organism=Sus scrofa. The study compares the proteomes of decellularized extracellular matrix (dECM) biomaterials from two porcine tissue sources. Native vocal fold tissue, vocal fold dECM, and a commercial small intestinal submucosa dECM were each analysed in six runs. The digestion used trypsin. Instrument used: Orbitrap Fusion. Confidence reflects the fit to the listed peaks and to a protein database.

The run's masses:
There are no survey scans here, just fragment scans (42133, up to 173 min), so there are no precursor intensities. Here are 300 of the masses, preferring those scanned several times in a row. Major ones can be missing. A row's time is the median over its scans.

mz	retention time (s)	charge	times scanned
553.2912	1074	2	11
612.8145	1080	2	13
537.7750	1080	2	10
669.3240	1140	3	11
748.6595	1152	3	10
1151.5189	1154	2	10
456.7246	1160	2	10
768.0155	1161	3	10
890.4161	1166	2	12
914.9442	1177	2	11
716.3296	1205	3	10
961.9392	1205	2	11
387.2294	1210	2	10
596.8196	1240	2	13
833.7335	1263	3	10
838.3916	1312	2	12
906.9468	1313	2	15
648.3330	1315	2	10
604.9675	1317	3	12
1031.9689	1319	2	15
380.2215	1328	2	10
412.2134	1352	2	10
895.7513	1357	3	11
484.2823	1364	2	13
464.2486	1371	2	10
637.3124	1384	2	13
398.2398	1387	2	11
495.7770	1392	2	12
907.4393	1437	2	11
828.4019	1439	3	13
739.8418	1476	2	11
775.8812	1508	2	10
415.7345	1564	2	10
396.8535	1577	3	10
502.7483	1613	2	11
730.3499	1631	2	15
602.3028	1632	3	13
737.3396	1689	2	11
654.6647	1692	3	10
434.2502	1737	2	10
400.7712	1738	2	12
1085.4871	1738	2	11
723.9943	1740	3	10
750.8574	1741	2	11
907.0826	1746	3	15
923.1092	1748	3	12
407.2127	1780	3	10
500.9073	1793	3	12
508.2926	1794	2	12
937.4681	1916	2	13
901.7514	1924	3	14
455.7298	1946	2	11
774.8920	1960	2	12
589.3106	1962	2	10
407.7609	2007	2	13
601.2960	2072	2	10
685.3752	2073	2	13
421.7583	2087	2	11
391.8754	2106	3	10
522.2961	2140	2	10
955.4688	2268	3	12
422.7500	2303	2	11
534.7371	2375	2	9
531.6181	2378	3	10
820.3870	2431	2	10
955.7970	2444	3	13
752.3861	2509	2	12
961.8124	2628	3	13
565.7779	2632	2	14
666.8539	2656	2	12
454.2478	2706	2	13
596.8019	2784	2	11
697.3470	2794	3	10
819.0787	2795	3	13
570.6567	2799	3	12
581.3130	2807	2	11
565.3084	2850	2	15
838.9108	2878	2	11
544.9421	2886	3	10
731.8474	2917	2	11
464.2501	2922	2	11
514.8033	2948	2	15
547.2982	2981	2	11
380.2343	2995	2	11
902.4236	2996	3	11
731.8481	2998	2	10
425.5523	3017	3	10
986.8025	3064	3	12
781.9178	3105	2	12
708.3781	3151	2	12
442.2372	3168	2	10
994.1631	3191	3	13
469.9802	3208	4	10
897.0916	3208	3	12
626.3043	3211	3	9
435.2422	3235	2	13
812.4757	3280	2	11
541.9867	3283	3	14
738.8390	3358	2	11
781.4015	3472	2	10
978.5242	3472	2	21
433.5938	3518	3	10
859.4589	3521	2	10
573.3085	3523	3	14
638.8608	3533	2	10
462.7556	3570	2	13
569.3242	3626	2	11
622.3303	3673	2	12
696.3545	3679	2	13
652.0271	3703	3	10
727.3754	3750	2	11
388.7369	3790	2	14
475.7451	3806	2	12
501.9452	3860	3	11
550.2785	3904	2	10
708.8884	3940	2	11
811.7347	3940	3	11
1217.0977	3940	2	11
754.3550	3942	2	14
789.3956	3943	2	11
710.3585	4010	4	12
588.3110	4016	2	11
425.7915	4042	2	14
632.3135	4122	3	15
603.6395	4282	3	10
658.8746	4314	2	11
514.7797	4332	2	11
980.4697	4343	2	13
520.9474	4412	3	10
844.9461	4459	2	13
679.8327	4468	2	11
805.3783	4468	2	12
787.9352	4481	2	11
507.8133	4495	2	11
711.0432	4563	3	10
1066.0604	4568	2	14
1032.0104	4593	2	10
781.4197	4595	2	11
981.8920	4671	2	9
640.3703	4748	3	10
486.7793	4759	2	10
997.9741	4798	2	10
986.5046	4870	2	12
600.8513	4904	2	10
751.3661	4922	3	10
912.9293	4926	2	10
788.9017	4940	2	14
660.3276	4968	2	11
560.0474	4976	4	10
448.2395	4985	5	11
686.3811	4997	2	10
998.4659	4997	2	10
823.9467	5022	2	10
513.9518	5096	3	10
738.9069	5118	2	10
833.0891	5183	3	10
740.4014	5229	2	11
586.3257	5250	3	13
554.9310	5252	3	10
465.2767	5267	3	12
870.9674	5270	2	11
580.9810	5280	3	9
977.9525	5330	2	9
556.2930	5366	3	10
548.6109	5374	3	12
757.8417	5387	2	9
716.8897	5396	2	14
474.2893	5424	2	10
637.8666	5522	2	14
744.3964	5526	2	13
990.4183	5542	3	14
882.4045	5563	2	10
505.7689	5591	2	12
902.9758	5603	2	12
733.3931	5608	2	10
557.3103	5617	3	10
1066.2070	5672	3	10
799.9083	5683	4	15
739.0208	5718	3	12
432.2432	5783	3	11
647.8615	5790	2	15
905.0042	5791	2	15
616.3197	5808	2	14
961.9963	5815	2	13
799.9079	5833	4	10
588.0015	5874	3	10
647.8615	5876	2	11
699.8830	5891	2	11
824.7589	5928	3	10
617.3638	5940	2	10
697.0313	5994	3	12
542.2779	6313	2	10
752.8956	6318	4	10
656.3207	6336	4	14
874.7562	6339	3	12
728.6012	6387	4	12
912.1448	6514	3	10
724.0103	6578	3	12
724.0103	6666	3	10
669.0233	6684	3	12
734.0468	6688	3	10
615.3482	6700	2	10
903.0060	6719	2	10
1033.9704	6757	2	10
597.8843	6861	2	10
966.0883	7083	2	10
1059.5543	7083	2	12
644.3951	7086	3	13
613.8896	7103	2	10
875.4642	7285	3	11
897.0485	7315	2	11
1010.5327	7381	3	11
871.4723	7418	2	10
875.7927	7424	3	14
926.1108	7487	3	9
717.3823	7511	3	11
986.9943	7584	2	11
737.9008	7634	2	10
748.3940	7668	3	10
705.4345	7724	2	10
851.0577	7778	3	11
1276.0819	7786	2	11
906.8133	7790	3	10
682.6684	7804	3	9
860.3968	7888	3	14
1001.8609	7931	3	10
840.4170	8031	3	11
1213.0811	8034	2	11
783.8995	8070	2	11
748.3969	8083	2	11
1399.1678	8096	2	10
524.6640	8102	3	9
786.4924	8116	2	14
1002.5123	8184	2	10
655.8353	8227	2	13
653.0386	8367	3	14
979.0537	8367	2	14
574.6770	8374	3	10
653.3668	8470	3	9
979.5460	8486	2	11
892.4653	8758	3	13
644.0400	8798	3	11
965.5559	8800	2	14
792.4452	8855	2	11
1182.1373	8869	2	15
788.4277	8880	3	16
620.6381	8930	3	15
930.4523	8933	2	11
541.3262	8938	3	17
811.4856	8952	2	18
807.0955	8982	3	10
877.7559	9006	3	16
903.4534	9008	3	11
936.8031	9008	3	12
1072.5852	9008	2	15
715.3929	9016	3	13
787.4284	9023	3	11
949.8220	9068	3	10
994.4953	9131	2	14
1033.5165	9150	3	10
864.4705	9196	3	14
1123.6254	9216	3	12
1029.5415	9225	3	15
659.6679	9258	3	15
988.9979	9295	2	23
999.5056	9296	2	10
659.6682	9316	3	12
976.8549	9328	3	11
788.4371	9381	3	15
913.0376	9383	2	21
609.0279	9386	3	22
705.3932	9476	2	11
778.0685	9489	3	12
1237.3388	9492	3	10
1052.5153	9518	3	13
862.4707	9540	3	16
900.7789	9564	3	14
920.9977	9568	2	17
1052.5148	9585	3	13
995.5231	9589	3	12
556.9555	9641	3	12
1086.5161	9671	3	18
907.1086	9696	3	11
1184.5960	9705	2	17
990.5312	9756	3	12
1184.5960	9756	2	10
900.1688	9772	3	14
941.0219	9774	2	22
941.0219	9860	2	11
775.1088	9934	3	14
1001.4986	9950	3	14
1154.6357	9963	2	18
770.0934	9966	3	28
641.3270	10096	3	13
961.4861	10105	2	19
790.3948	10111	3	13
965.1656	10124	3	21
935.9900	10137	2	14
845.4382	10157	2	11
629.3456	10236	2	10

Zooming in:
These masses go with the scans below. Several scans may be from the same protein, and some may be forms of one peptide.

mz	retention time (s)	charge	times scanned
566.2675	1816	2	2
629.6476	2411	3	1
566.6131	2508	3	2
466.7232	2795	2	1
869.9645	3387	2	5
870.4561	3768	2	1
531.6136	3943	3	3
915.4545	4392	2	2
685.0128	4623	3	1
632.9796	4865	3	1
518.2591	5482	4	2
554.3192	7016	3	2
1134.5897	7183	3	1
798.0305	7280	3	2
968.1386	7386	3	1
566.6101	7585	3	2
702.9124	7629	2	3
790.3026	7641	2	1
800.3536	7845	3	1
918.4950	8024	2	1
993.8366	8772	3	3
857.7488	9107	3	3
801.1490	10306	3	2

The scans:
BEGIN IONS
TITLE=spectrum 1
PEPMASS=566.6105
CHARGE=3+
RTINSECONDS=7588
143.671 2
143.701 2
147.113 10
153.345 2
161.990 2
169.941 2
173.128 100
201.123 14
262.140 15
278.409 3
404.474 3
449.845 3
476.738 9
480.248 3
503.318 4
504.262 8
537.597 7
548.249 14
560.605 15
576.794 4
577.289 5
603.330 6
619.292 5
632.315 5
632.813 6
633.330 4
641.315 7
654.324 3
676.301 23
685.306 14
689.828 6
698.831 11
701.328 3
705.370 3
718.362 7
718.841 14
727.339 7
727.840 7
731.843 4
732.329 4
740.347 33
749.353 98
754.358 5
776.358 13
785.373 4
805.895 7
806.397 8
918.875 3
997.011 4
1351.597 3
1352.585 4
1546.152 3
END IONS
Peak annotations: y1+ at 147.113; y2+ at 262.140; y4+ at 504.262; y5+ at 603.330; y6+ at 718.362; y11++ at 641.315; y12++ at 698.831; y13++ at 749.353; y14++ at 805.895; y14+++ at 537.597; b2+ at 201.123; y6-NH3+ at 701.328; y11-H2O++ at 632.315; y12-H2O++ at 689.828; y13-H2O++ at 740.347; a2+ at 173.128; parent-H2O+++ at 560.605; y11-H2O++ 13C at 632.813; y14++ 13C at 806.397
Plausible peptides: {"SLTDELALVDVLEDK and a calcium ion in place of two protons (+37.947 Da), position not fixed by the fragments": "high"}
From: L-lactate dehydrogenase B chain (LDHB, P00336)

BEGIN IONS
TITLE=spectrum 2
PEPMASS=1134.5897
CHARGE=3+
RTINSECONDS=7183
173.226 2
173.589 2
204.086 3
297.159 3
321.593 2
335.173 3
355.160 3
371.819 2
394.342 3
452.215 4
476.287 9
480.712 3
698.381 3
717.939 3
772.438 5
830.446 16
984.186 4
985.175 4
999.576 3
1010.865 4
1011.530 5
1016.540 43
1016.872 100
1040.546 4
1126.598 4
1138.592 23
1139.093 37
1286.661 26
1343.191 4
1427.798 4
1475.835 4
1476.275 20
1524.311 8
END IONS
Peak annotations: y9+ at 999.576; y21++ at 1138.592; y25++ at 1286.661; y26++ at 1343.191; y30++ at 1524.311; b4+ at 355.160; b5+ at 452.215; b9+ at 830.446; b13+ at 1126.598; internal-PAGA at 297.159; internal-PPPAL at 476.287; y21++ 13C at 1139.093
Plausible peptides: {"GPEAPPPALPAGAPPPC[Carboxymethyl]TAVTSDHLNSLLGNILR": "low"}
From: Ryanodine receptor 1 (RYR1, P16960), if the peptide is right

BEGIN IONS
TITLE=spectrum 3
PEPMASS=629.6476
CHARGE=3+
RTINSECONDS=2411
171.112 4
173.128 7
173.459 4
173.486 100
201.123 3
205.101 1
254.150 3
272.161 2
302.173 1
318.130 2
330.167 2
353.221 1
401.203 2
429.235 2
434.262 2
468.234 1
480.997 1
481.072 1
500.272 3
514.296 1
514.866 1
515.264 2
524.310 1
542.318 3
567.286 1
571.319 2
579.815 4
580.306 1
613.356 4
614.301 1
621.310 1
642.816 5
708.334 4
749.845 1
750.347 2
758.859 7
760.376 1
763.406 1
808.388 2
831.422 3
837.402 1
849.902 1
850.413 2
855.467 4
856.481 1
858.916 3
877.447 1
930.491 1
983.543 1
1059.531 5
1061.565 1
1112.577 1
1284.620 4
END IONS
Peak annotations: y4+ at 434.262; y5+ at 571.319; y8+ at 855.467; y9+ at 983.543; y10+ at 1112.577; y11++ at 614.301; y12+ at 1284.620; y12++ at 642.816; y13++ at 708.334; y14++ at 758.859; y15++ at 808.388; y16++ at 858.916; b2+ at 171.112; b3+ at 272.161; y14-H2O++ at 749.845; y14-NH3++ at 750.347; y16-H2O++ at 849.902; y16-NH3++ at 850.413; b3-H2O+ at 254.150; b4-H2O+ at 353.221; internal-TVT at 302.173
Plausible peptides: {"AVTVTMGDEQGNIHSSLK": "very high"}
From: Ryanodine receptor 1 (RYR1, P16960)

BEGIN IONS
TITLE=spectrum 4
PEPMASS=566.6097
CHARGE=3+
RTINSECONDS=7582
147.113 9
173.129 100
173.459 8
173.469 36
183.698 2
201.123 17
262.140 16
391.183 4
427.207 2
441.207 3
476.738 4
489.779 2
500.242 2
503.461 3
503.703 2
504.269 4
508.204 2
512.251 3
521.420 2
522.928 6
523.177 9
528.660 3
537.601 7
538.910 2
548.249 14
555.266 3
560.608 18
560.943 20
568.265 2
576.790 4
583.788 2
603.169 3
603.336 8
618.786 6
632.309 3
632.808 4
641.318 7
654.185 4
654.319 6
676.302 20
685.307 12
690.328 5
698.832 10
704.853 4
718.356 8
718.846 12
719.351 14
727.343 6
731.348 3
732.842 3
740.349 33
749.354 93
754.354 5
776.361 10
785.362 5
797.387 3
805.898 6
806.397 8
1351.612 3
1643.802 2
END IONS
The same precursor as scan 1 and at about the same time. Recurring here: that scan's y4+, y5+, y6+, y11++, y12++, y13++, y14++ and y14+++.
Peak annotations: y1+ at 147.113; y2+ at 262.140; y3+ at 391.183; y4+ at 504.269; y5+ at 603.336; y6+ at 718.356; y11++ at 641.318; y12++ at 698.832; y13++ at 749.354; y14++ at 805.898; y14+++ at 537.601; b2+ at 201.123; y11-H2O++ at 632.309; y11-NH3++ at 632.808; y13-H2O++ at 740.349; y14-NH3++ at 797.387; a2+ at 173.129; parent-H2O+++ at 560.608; parent-H2O+++ 13C at 560.943; y14++ 13C at 806.397
Plausible peptides: {"SLTDELALVDVLEDK + a calcium ion in place of two protons (+37.947 Da) (site open)": "high"}
From: L-lactate dehydrogenase B chain (LDHB, P00336)

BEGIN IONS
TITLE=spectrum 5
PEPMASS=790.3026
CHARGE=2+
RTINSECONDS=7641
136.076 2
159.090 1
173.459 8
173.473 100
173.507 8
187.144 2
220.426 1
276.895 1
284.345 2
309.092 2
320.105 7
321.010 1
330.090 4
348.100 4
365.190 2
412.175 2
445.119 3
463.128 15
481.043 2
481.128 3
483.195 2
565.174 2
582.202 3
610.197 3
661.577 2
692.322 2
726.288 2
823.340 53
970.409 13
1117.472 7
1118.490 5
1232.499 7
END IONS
Peak annotations: y6+ at 726.288; y7+ at 823.340; y7++ at 412.175; y8+ at 970.409; y9+ at 1117.472; y10+ at 1232.499; b2+ at 348.100; b3+ at 463.128; b4+ at 610.197; b2-H2O+ at 330.090; b3-H2O+ at 445.119; a2+ at 320.105; a4+ at 582.202; internal-C[Carboxymethyl]F at 309.092; immonium W at 159.090
Plausible peptides: {"C[Carboxymethyl]WDFFPAGDC[Carboxymethyl]FR": "very high"}
From: Ryanodine receptor 1 (RYR1, P16960)

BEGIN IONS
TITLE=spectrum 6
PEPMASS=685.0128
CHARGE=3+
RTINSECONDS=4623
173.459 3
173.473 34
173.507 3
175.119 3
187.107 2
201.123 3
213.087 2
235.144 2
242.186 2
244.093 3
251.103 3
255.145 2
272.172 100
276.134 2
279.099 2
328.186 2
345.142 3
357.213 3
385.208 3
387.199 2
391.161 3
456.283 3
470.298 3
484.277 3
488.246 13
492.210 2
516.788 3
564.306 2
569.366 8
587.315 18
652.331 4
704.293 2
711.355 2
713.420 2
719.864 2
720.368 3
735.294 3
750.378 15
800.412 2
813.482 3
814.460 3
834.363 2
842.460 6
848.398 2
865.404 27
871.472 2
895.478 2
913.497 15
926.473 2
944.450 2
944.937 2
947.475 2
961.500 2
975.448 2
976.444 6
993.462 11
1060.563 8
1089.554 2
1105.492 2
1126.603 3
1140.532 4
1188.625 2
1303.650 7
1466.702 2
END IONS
Peak annotations: y1+ at 175.119; y2+ at 272.172; y3+ at 387.199; y4+ at 488.246; y5+ at 587.315; y6+ at 750.378; y7+ at 865.404; y8+ at 993.462; y9+ at 1140.532; b2+ at 242.186; b3+ at 357.213; b4+ at 470.298; b5+ at 569.366; b7+ at 713.420; b8+ at 842.460; b9+ at 913.497; b10+ at 1060.563; b11+ at 1188.625; b12+ at 1303.650; b12++ at 652.331; b13+ at 1466.702; y2-NH3+ at 255.145; y8-H2O+ at 975.448; y8-NH3+ at 976.444; internal-VT at 201.123; internal-DP at 213.087; internal-QD at 244.093; internal-DY-CO at 251.103; internal-FQ at 276.134; internal-DY at 279.099; internal-DIV at 328.186; internal-GSEA at 345.142; internal-DIVG at 385.208; internal-FQD at 391.161; internal-KDIV at 456.283
Plausible peptides: {"LKDIVGSEAFQDYVTDPR": "very high"}
From: Ryanodine receptor 1 (RYR1, P16960)

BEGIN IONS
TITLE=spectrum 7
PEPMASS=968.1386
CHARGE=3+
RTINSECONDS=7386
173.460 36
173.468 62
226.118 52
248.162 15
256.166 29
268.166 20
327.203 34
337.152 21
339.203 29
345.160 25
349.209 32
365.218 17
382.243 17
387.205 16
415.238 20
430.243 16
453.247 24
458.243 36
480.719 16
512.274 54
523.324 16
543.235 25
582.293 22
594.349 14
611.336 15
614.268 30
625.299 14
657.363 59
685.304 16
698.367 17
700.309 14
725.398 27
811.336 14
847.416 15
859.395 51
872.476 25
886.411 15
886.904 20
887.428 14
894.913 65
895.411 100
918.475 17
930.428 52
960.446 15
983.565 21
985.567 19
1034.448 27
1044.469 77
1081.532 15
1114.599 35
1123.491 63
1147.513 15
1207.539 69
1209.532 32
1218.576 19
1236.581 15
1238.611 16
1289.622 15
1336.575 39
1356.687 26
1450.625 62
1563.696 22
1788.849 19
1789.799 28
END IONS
Peak annotations: y2+ at 248.162; y3+ at 349.209; y4+ at 512.274; y5+ at 611.336; y6+ at 698.367; y7+ at 859.395; y8+ at 930.428; y9+ at 1044.469; y10+ at 1207.539; y11+ at 1336.575; y12+ at 1450.625; y13+ at 1563.696; y15++ at 894.913; b3+ at 256.166; b4+ at 327.203; b5+ at 458.243; b8+ at 725.398; b9+ at 872.476; b10+ at 985.567; b11+ at 1114.599; y15-NH3++ at 886.411; internal-PQ at 226.118; internal-PVA at 268.166; internal-PQL at 339.203; internal-AAAM at 345.160; internal-PVAF at 415.238; internal-PQLN at 453.247; internal-PQLNE at 582.293; internal-PVAFLE at 657.363; y15++ 13C at 895.411
Plausible peptides: {"LAAAMPVAFLEPQLNEYNAC[Carboxymethyl]SVYTTK": "very high"}
From: Ryanodine receptor 1 (RYR1, P16960)

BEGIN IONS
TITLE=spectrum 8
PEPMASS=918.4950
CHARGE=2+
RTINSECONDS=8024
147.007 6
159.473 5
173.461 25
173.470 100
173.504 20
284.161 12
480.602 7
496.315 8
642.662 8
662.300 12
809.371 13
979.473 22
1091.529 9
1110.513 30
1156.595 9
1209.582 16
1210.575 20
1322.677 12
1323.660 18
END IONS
Peak annotations: y6+ at 662.300; y7+ at 809.371; y9+ at 979.473; y10+ at 1110.513; y11+ at 1209.582; y12+ at 1322.677; b5-H2O+ at 496.315; y11+ 13C at 1210.575
Plausible peptides: {"LVSTLLVMGIFGDEDVK": "high"}
From: Ryanodine receptor 1 (RYR1, P16960)

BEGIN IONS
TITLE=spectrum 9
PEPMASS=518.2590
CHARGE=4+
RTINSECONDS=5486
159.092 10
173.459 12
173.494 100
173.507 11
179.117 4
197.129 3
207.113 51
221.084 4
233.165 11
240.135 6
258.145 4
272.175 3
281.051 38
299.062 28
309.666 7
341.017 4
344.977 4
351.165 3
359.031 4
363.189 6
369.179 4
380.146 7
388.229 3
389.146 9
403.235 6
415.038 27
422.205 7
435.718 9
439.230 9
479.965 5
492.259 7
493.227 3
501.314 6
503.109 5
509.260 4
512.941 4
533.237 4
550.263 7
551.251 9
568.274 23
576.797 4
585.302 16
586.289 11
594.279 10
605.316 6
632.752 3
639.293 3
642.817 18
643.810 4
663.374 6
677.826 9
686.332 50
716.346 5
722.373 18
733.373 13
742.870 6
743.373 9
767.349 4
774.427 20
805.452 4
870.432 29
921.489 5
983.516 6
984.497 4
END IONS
Peak annotations: y3+ at 363.189; y5+ at 605.316; y6+ at 733.373; y7+ at 870.432; y7++ at 435.718; y8+ at 983.516; y8++ at 492.259; y9++ at 585.302; y10++ at 642.817; y11++ at 686.332; y12++ at 742.870; b2+ at 258.145; b5+ at 586.289; y6-NH3+ at 716.346; y11-NH3++ at 677.826; b2-H2O+ at 240.135; b4-H2O+ at 439.230; b5-H2O+ at 568.274; internal-SDW at 389.146; immonium W at 159.092; y12++ 13C at 743.373
Plausible peptides: {"EKAQELSDWIHQLESEK": "very high"}
From: Troponin T, slow skeletal muscle (TNNT1, Q75ZZ6)

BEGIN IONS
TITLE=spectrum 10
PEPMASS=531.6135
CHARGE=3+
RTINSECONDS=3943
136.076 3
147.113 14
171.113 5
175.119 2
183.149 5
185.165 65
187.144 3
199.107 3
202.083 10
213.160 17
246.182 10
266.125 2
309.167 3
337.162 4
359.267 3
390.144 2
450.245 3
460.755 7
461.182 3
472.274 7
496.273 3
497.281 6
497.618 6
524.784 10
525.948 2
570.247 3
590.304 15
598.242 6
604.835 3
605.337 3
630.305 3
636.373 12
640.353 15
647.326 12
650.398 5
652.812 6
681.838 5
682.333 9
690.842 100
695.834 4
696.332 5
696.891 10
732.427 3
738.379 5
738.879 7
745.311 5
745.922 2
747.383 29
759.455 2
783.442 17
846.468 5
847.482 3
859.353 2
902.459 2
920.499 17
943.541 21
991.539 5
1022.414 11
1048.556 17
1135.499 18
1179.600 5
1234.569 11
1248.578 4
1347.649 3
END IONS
Peak annotations: y1+ at 147.113; y2+ at 246.182; y3+ at 359.267; y6+ at 636.373; y7+ at 783.442; y8+ at 920.499; y8++ at 460.755; y9+ at 991.539; y9++ at 496.273; y10+ at 1048.556; y10++ at 524.784; y11+ at 1179.600; y11++ at 590.304; y12++ at 647.326; y13++ at 690.842; y14++ at 747.383; b2+ at 213.160; b12+ at 1234.569; b13+ at 1347.649; y13-H2O++ at 681.838; y13-NH3++ at 682.333; y14-H2O++ at 738.379; a2+ at 185.165; internal-SN at 202.083; internal-GAH at 266.125; internal-SNMG at 390.144; immonium Y at 136.076; y14-H2O++ 13C at 738.879
Plausible peptides: {"VLSNMGAHFGGYLVK": "very high"}
From: Troponin T, slow skeletal muscle (TNNT1, Q75ZZ6)

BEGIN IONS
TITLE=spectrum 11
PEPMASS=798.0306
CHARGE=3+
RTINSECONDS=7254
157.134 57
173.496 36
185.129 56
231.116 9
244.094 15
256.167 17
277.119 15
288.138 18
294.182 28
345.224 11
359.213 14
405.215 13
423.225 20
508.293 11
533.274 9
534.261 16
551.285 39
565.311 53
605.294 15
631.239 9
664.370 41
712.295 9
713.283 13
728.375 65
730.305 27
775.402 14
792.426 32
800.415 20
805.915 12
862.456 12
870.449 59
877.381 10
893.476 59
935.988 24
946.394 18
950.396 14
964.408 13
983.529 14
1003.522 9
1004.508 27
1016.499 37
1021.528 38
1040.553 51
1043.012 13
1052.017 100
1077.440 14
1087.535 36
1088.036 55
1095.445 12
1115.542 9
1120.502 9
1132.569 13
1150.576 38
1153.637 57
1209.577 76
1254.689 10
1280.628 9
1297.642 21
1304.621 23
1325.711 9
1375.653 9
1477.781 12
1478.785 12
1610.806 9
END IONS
Peak annotations: no assignments
Plausible peptides: unidentified

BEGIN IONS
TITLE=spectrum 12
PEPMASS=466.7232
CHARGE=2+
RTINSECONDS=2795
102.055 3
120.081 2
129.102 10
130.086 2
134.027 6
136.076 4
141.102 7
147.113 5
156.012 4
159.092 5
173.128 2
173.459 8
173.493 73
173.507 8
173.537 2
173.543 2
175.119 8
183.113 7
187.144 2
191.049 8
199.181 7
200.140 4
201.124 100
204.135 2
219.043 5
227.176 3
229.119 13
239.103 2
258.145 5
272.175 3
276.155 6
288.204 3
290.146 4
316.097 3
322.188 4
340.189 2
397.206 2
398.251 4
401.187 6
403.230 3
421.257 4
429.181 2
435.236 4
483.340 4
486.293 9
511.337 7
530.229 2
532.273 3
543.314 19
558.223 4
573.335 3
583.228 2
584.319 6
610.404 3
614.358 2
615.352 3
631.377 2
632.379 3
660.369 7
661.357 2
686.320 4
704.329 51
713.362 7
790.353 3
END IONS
Peak annotations: y1+ at 147.113; y2+ at 276.155; y4+ at 486.293; y5+ at 543.314; y6+ at 704.329; b2+ at 229.119; y1-H2O+ at 129.102; y1-NH3+ at 130.086; y2-H2O+ at 258.145; y6-H2O+ at 686.320; a2+ at 201.124; internal-C[Carboxymethyl]G-CO at 191.049; internal-C[Carboxymethyl]G at 219.043; internal-C[Carboxymethyl]GP at 316.097; internal-PLE at 340.189; internal-GPLE at 397.206; internal-LC[Carboxymethyl]GP at 429.181; immonium E at 102.055
Plausible peptides: {"DLC[Carboxymethyl]GPLEK": "very high"}
From: Alpha-1-acid glycoprotein (A0A480W4S2)

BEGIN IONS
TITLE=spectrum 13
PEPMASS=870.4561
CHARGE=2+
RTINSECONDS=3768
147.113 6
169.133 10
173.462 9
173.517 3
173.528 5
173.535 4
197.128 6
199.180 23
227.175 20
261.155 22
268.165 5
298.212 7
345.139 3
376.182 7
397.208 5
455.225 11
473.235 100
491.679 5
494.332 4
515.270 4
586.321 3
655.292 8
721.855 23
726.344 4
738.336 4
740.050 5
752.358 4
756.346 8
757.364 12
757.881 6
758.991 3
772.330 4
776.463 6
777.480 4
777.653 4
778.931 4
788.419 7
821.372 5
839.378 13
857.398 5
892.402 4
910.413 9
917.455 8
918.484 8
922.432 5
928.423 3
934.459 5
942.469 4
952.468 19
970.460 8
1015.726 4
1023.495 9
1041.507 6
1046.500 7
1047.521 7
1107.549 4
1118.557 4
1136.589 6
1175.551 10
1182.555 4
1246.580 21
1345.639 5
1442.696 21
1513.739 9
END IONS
Peak annotations: y1+ at 147.113; y2+ at 261.155; y3+ at 376.182; y4+ at 473.235; y5+ at 586.321; y7+ at 788.419; y8+ at 917.455; y9+ at 1046.500; y10+ at 1175.551; y11+ at 1246.580; y12+ at 1345.639; y13+ at 1442.696; y13++ at 721.855; y14+ at 1513.739; y14++ at 757.364; b2+ at 227.175; b3+ at 298.212; b5+ at 494.332; y4-H2O+ at 455.225; b11-H2O+ at 1136.589; a2+ at 199.180; internal-PV-CO at 169.133; internal-PV at 197.128; internal-APV at 268.165; internal-PVAE at 397.208; internal-PVAEEE at 655.292
Plausible peptides: {"LIAPVAEEETTIPN[Deamidated]NK": "high"}
From: L-lactate dehydrogenase B chain (LDHB, P00336)

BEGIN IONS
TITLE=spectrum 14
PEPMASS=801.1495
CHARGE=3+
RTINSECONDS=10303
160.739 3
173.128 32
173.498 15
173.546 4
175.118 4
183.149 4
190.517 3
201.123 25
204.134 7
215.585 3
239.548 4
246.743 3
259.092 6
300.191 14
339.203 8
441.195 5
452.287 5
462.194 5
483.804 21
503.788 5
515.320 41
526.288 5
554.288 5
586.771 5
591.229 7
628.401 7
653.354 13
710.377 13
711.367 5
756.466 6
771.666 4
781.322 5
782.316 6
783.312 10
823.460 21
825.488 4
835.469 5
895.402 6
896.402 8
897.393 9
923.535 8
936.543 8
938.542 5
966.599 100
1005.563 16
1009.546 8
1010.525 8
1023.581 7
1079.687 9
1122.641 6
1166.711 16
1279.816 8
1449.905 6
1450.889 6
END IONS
Peak annotations: y2+ at 204.134; y5+ at 515.320; y6+ at 628.401; y7+ at 756.466; y9+ at 966.599; y9++ at 483.804; y10+ at 1079.687; y11+ at 1166.711; y12+ at 1279.816; y14+ at 1449.905; b2+ at 201.123; b3+ at 300.191; b10+ at 1009.546; b11+ at 1122.641; b8-H2O+ at 835.469; a2+ at 173.128; internal-PLQ at 339.203; internal-LPLQ at 452.287; internal-PLDDLV at 653.354
Plausible peptides: {"SLVPLDDLVGIISLPLQIPTLGK": "very high"}
From: Ryanodine receptor 1 (RYR1, P16960)

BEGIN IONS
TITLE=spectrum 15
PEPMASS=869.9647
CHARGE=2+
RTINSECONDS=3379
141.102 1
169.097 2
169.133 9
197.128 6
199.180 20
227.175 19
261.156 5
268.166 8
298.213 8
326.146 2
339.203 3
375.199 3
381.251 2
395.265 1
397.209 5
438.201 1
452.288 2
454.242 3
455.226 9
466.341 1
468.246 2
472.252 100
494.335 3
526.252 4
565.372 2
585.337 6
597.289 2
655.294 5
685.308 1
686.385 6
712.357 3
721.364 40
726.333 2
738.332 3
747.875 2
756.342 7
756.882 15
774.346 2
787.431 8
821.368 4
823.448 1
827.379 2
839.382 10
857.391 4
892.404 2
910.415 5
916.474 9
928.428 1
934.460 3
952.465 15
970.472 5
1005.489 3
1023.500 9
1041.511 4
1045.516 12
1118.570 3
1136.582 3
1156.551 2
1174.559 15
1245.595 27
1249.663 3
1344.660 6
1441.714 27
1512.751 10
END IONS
Relative to scan 13, the neutral mass is about 0.98 Da lighter. Shared peaks include scan 13's b2+, b3+, b5+ and y2+. Shifted by that mass: that scan's y3+ to 375.199, y4+ to 472.252, y5+ to 585.337, y7+ to 787.431, y8+ to 916.474.
Peak annotations: y2+ at 261.156; y3+ at 375.199; y4+ at 472.252; y5+ at 585.337; y6+ at 686.385; y7+ at 787.431; y8+ at 916.474; y9+ at 1045.516; y10+ at 1174.559; y11+ at 1245.595; y12+ at 1344.660; y13+ at 1441.714; y13++ at 721.364; y14+ at 1512.751; y14++ at 756.882; b2+ at 227.175; b3+ at 298.213; b4+ at 395.265; b5+ at 494.335; b6+ at 565.372; y4-H2O+ at 454.242; y4-NH3+ at 455.226; y10-H2O+ at 1156.551; y13-H2O++ at 712.357; y14-H2O++ at 747.875; b11-H2O+ at 1136.582; b12-H2O+ at 1249.663; a2+ at 199.180; a5+ at 466.341; internal-AP-CO at 141.102; internal-AP at 169.097; internal-PV-CO at 169.133; internal-PV at 197.128; internal-APV at 268.166; internal-PNN at 326.146; internal-APVA at 339.203; internal-IAPV at 381.251; internal-PVAE at 397.209; internal-PVAEE at 526.252; internal-PVAEEE at 655.294
Plausible peptides: {"LIAPVAEEETTIPNNK": "very high"}
From: L-lactate dehydrogenase B chain (LDHB, P00336)

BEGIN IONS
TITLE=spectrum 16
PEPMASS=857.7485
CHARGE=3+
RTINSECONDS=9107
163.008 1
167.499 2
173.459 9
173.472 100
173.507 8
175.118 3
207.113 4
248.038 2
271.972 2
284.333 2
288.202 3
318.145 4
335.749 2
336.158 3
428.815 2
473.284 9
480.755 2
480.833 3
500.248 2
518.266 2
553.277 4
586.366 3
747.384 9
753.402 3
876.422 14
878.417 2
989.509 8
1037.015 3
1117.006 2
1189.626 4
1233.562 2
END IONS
Peak annotations: y1+ at 175.118; y2+ at 288.202; y4+ at 473.284; y5+ at 586.366; y6+ at 747.384; y7+ at 876.422; y8+ at 989.509; y10+ at 1189.626; b3+ at 336.158; b3-H2O+ at 318.145; b5-H2O+ at 518.266; b12-H2O+ at 1233.562; a2+ at 207.113
Plausible peptides: {"AYTISPSSVEDTMSLLEC[Carboxymethyl]LGQIR": "high"}
From: Ryanodine receptor 1 (RYR1, P16960)

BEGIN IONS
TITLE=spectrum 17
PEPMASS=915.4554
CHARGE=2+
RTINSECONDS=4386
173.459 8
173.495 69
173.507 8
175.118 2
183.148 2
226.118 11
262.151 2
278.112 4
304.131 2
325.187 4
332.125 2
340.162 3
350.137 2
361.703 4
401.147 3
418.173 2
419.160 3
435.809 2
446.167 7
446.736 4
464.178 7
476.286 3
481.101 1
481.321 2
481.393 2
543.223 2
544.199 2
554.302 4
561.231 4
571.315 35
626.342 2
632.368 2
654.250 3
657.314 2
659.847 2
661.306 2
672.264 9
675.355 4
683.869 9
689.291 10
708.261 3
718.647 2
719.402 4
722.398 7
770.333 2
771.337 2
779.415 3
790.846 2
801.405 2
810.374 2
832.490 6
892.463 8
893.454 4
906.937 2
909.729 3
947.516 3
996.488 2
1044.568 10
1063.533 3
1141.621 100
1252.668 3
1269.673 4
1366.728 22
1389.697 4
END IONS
Peak annotations: y1+ at 175.118; y2+ at 262.151; y4+ at 476.286; y6+ at 632.368; y7+ at 719.402; y8+ at 832.490; y9+ at 947.516; y10+ at 1044.568; y11+ at 1141.621; y11++ at 571.315; y12+ at 1269.673; y13+ at 1366.728; y13++ at 683.869; b3+ at 350.137; b4+ at 464.178; b5+ at 561.231; b6+ at 689.291; y12-H2O++ at 626.342; y13-NH3++ at 675.355; b3-H2O+ at 332.125; b4-H2O+ at 446.167; b5-H2O+ at 543.223; b5-NH3+ at 544.199; b6-NH3+ at 672.264; parent-NH3++ at 906.937; internal-PQ at 226.118; internal-YN at 278.112; internal-NPQ at 340.162
Plausible peptides: {"EGYNPQPPDLSGVTLSR": "very high"}
From: Ryanodine receptor 1 (RYR1, P16960)

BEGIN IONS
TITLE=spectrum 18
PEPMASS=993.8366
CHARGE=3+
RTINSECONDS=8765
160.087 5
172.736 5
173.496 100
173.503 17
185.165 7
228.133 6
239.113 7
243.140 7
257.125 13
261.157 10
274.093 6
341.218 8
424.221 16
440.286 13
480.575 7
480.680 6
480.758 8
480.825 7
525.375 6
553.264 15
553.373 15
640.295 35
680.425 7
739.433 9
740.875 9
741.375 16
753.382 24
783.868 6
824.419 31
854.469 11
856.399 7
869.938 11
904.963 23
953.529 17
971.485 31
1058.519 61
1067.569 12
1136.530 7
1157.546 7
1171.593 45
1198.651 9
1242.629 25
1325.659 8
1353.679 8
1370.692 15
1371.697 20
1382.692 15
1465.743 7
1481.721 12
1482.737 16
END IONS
Peak annotations: y2+ at 261.157; y3+ at 424.221; y4+ at 553.264; y5+ at 640.295; y6+ at 753.382; y7+ at 824.419; y8+ at 971.485; y9+ at 1058.519; y10+ at 1171.593; y11+ at 1242.629; y12+ at 1370.692; b5+ at 440.286; b6+ at 553.373; b8+ at 739.433; b9+ at 854.469; b10+ at 953.529; b11+ at 1067.569; b13+ at 1325.659; b14+ at 1382.692; b15+ at 1481.721; y12-NH3+ at 1353.679; y13-H2O++ at 740.875; y13-NH3++ at 741.375; a2+ at 185.165; a6+ at 525.375; internal-VQ at 228.133; internal-QQ at 257.125; internal-GGLI at 341.218; y12+ 13C at 1371.697; b15+ 13C at 1482.737
Plausible peptides: {"LVGGLIDADVNEEGVQQALSFALSEYNK": "very high"}
From: Cystatin C (A0A8D1KGM3)

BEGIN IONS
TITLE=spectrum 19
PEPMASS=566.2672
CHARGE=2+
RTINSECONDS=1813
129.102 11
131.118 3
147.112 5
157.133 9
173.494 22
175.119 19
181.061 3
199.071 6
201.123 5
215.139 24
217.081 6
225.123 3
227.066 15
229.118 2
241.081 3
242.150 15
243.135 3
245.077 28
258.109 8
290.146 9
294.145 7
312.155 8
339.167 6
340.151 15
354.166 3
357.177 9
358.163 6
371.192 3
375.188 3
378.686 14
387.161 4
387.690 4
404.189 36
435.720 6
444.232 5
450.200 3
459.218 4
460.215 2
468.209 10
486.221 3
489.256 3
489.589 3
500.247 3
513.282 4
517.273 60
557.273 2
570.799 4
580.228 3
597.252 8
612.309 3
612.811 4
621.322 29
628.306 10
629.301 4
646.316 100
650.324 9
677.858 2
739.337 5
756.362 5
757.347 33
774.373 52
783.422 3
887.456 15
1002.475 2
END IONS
Peak annotations: y1+ at 175.119; y2+ at 290.146; y3+ at 404.189; y4+ at 517.273; y5+ at 646.316; y6+ at 774.373; y6++ at 387.690; y7+ at 887.456; y7++ at 444.232; y8+ at 1002.475; b2+ at 245.077; b3+ at 358.163; b4+ at 486.221; y3-NH3+ at 387.161; y4-NH3+ at 500.247; y5-H2O+ at 628.306; y6-H2O+ at 756.362; y6-NH3+ at 757.347; y6-H2O++ at 378.686; y7-NH3++ at 435.720; b2-H2O+ at 227.066; b3-H2O+ at 340.151; b4-H2O+ at 468.209; b5-H2O+ at 597.252; a2+ at 217.081; internal-DL-CO at 201.123; internal-EL-CO at 215.139; internal-EL-H2O at 225.123; internal-DL at 229.118; internal-LQ at 242.150; internal-EL at 243.135; internal-QE at 258.109; internal-DLQ at 357.177; internal-LQE at 371.192
Plausible peptides: {"EDLQELNDR": "very high"}
From: Prelamin-A/C (LMNA, Q3ZD69)

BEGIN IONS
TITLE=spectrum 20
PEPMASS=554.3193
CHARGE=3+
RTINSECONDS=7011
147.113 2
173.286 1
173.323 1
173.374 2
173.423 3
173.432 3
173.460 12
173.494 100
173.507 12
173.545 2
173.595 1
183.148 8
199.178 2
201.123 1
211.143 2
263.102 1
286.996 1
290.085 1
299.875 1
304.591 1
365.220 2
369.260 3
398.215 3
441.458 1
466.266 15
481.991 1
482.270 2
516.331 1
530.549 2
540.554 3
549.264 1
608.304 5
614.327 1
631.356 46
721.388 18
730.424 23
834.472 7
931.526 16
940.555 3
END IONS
Peak annotations: y1+ at 147.113; y3+ at 365.220; y5+ at 608.304; y6+ at 721.388; y7+ at 834.472; y8+ at 931.526; y8++ at 466.266; b3+ at 369.260; b4+ at 516.331; b5+ at 631.356; b6+ at 730.424; b8+ at 940.555; y2-NH3+ at 201.123; b5-NH3+ at 614.327; internal-PI-CO at 183.148; internal-PI at 211.143; internal-FD at 263.102
Plausible peptides: {"RLVFDVPILNEFAK": "very high"}
From: Ryanodine receptor 1 (RYR1, P16960)

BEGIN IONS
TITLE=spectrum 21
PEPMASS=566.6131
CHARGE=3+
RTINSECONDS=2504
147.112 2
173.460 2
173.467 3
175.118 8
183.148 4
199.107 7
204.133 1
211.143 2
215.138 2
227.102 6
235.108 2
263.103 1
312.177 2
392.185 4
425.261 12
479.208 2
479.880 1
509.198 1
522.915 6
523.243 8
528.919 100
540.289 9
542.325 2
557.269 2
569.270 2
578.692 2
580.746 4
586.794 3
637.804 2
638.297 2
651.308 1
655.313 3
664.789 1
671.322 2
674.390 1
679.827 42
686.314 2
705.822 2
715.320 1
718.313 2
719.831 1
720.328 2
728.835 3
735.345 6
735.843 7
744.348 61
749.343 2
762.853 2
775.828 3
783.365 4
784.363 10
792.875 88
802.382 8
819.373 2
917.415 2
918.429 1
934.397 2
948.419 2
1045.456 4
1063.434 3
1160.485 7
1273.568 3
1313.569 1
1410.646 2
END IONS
Peak annotations: y1+ at 175.118; y2+ at 312.177; y3+ at 425.261; y4+ at 540.289; y5+ at 655.313; y6+ at 802.382; y7+ at 917.415; y9++ at 586.794; y10++ at 651.308; y11++ at 679.827; y12++ at 744.348; y13++ at 792.875; y13+++ at 528.919; b2+ at 211.143; b11+ at 1273.568; y5-NH3+ at 638.297; y6-H2O+ at 784.363; y12-H2O++ at 735.345; y12-NH3++ at 735.843; a2+ at 183.148; internal-PE-CO at 199.107; internal-PE at 227.102; internal-DF-CO at 235.108; internal-DF at 263.103; internal-PEGER at 569.270
Plausible peptides: {"IPEGERVDFDDIHR": "very high"}
From: Troponin T, slow skeletal muscle (TNNT1, Q75ZZ6)

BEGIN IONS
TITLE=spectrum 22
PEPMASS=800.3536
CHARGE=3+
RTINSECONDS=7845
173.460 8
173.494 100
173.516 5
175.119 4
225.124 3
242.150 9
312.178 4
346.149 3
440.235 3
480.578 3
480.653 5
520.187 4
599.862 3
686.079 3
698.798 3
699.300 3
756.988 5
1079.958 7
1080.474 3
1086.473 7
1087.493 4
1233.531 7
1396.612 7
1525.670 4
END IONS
Peak annotations: y1+ at 175.119; y2+ at 312.178; y3+ at 440.235; y8+ at 1086.473; y9+ at 1233.531; y10+ at 1396.612; y10++ at 698.798; b2+ at 242.150; b2-NH3+ at 225.124; internal-MC[Carboxymethyl]NL at 520.187; y10++ 13C at 699.300
Plausible peptides: {"LQMC[Carboxymethyl]NLLEYFC[Carboxymethyl]DQELQHR": "high"}
From: Ryanodine receptor 1 (RYR1, P16960)

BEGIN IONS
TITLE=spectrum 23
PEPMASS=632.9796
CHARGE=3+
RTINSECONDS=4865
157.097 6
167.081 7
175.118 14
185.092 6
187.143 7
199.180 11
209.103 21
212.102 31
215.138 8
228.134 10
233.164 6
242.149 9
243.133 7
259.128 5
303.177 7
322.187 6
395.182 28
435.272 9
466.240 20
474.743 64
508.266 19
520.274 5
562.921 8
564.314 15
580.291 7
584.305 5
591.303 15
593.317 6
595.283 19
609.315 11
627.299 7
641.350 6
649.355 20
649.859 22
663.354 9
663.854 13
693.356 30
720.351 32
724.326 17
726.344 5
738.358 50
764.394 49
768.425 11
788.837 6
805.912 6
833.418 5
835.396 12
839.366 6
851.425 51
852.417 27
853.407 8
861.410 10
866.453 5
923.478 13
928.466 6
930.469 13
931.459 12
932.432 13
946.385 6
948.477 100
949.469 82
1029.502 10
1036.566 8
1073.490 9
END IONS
Peak annotations: y1+ at 175.118; y2+ at 322.187; y3+ at 435.272; y4+ at 564.314; y5+ at 693.356; y6+ at 764.394; y7+ at 851.425; y8+ at 948.477; y8++ at 474.743; y10++ at 580.291; b2+ at 209.103; b3+ at 395.182; b4+ at 508.266; b5+ at 609.315; b6+ at 738.358; y7-H2O+ at 833.418; y8-H2O+ at 930.469; b5-H2O+ at 591.303; b6-H2O+ at 720.351; b8-NH3+ at 932.432; parent-NH3+++ at 627.299; internal-PS-CO at 157.097; internal-PS-H2O at 167.081; internal-PS at 185.092; internal-LT-CO at 187.143; internal-PN at 212.102; internal-LT at 215.138; internal-EL at 243.133
Plausible peptides: {"AHWLTEPNPSAEELFR": "very high"}
From: Ryanodine receptor 1 (RYR1, P16960)

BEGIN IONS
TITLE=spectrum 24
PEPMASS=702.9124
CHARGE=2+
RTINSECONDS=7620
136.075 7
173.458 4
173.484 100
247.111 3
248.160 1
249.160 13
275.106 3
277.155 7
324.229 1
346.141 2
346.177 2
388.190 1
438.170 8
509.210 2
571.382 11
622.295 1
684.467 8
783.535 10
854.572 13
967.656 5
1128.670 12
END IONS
Peak annotations: y2+ at 248.160; y5+ at 571.382; y6+ at 684.467; y7+ at 783.535; y8+ at 854.572; y9+ at 967.656; y10+ at 1128.670; b2+ at 277.155; b3+ at 438.170; b5+ at 622.295; a2+ at 249.160; internal-LC[Carboxymethyl]-CO at 247.111; internal-LC[Carboxymethyl] at 275.106; internal-LPL at 324.229; internal-C[Carboxymethyl]LA at 346.141; internal-LC[Carboxymethyl]L at 388.190; immonium Y at 136.075
Plausible peptides: {"YLC[Carboxymethyl]LAVLPLITK": "very high"}
From: Ryanodine receptor 1 (RYR1, P16960)

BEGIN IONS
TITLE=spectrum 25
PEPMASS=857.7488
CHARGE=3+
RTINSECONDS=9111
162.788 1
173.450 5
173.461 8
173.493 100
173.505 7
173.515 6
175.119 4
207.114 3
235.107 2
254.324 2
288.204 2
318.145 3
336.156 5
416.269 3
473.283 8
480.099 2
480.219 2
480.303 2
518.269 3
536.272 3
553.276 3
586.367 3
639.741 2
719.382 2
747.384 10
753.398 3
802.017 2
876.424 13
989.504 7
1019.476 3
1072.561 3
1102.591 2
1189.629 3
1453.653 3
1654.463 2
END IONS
The same precursor as scan 16 and at about the same time. Shared peaks include that scan's y1+, y2+, y4+, y5+, y6+, y7+, y8+ and y10+.
Peak annotations: y1+ at 175.119; y2+ at 288.204; y4+ at 473.283; y5+ at 586.367; y6+ at 747.384; y7+ at 876.424; y8+ at 989.504; y9+ at 1102.591; y10+ at 1189.629; b2+ at 235.107; b3+ at 336.156; b5+ at 536.272; b3-H2O+ at 318.145; a2+ at 207.114
Plausible peptides: {"AYTISPSSVEDTMSLLEC[Carboxymethyl]LGQIR": "very high"}
From: Ryanodine receptor 1 (RYR1, P16960)

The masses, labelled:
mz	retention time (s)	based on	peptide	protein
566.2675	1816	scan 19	EDLQELNDR	LMNA
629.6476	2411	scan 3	AVTVTMGDEQGNIHSSLK	RYR1
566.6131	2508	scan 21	IPEGERVDFDDIHR	TNNT1
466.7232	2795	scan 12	DLC[Carboxymethyl]GPLEK	Alpha-1-acid glycoprotein (A0A480W4S2)
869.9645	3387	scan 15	LIAPVAEEETTIPNNK	LDHB
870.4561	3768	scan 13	LIAPVAEEETTIPN[Deamidated]NK	LDHB
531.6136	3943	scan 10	VLSNMGAHFGGYLVK	TNNT1
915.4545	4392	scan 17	EGYNPQPPDLSGVTLSR	RYR1
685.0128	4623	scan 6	LKDIVGSEAFQDYVTDPR	RYR1
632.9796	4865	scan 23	AHWLTEPNPSAEELFR	RYR1
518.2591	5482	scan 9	EKAQELSDWIHQLESEK	TNNT1
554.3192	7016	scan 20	RLVFDVPILNEFAK	RYR1
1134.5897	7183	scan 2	GPEAPPPALPAGAPPPC[Carboxymethyl]TAVTSDHLNSLLGNILR (uncertain)	RYR1, if the peptide is right
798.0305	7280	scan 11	unknown	-
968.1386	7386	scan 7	LAAAMPVAFLEPQLNEYNAC[Carboxymethyl]SVYTTK	RYR1
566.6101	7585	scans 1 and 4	SLTDELALVDVLEDK with a calcium ion in place of two protons (+37.947 Da); the site is not settled	LDHB
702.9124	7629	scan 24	YLC[Carboxymethyl]LAVLPLITK	RYR1
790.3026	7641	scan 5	C[Carboxymethyl]WDFFPAGDC[Carboxymethyl]FR	RYR1
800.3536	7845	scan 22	LQMC[Carboxymethyl]NLLEYFC[Carboxymethyl]DQELQHR	RYR1
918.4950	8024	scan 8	LVSTLLVMGIFGDEDVK	RYR1
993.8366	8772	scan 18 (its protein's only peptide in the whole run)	LVGGLIDADVNEEGVQQALSFALSEYNK	Cystatin C (A0A8D1KGM3) (rests on one peptide)
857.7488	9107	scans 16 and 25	AYTISPSSVEDTMSLLEC[Carboxymethyl]LGQIR	RYR1
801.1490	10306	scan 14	SLVPLDDLVGIISLPLQIPTLGK	RYR1

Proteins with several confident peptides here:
- Scans 1, 4, 13 and 15: 2 peptides of L-lactate dehydrogenase B chain (LDHB, P00336). These scans cover residues 8-23 and 44-58 of its 334 residues.
- Scans 3, 5, 6, 7, 8, 14, 16, 17, 20, 22, 23, 24 and 25: 12 peptides of Ryanodine receptor 1 (RYR1, P16960). These scans cover residues 1471-1488, 1845-1861, 1938-1955, 2142-2164, 2460-2482, 2554-2565, 2626-2639, 2854-2870, 3198-3223, 3422-3437, 4063-4080 and 5016-5027 of its 5035 residues. Scan 2 may belong here too.
- Scans 9, 10 and 21: 3 peptides of Troponin T, slow skeletal muscle (TNNT1, Q75ZZ6). These scans cover residues 55-68, 153-167 and 205-221 of its 262 residues.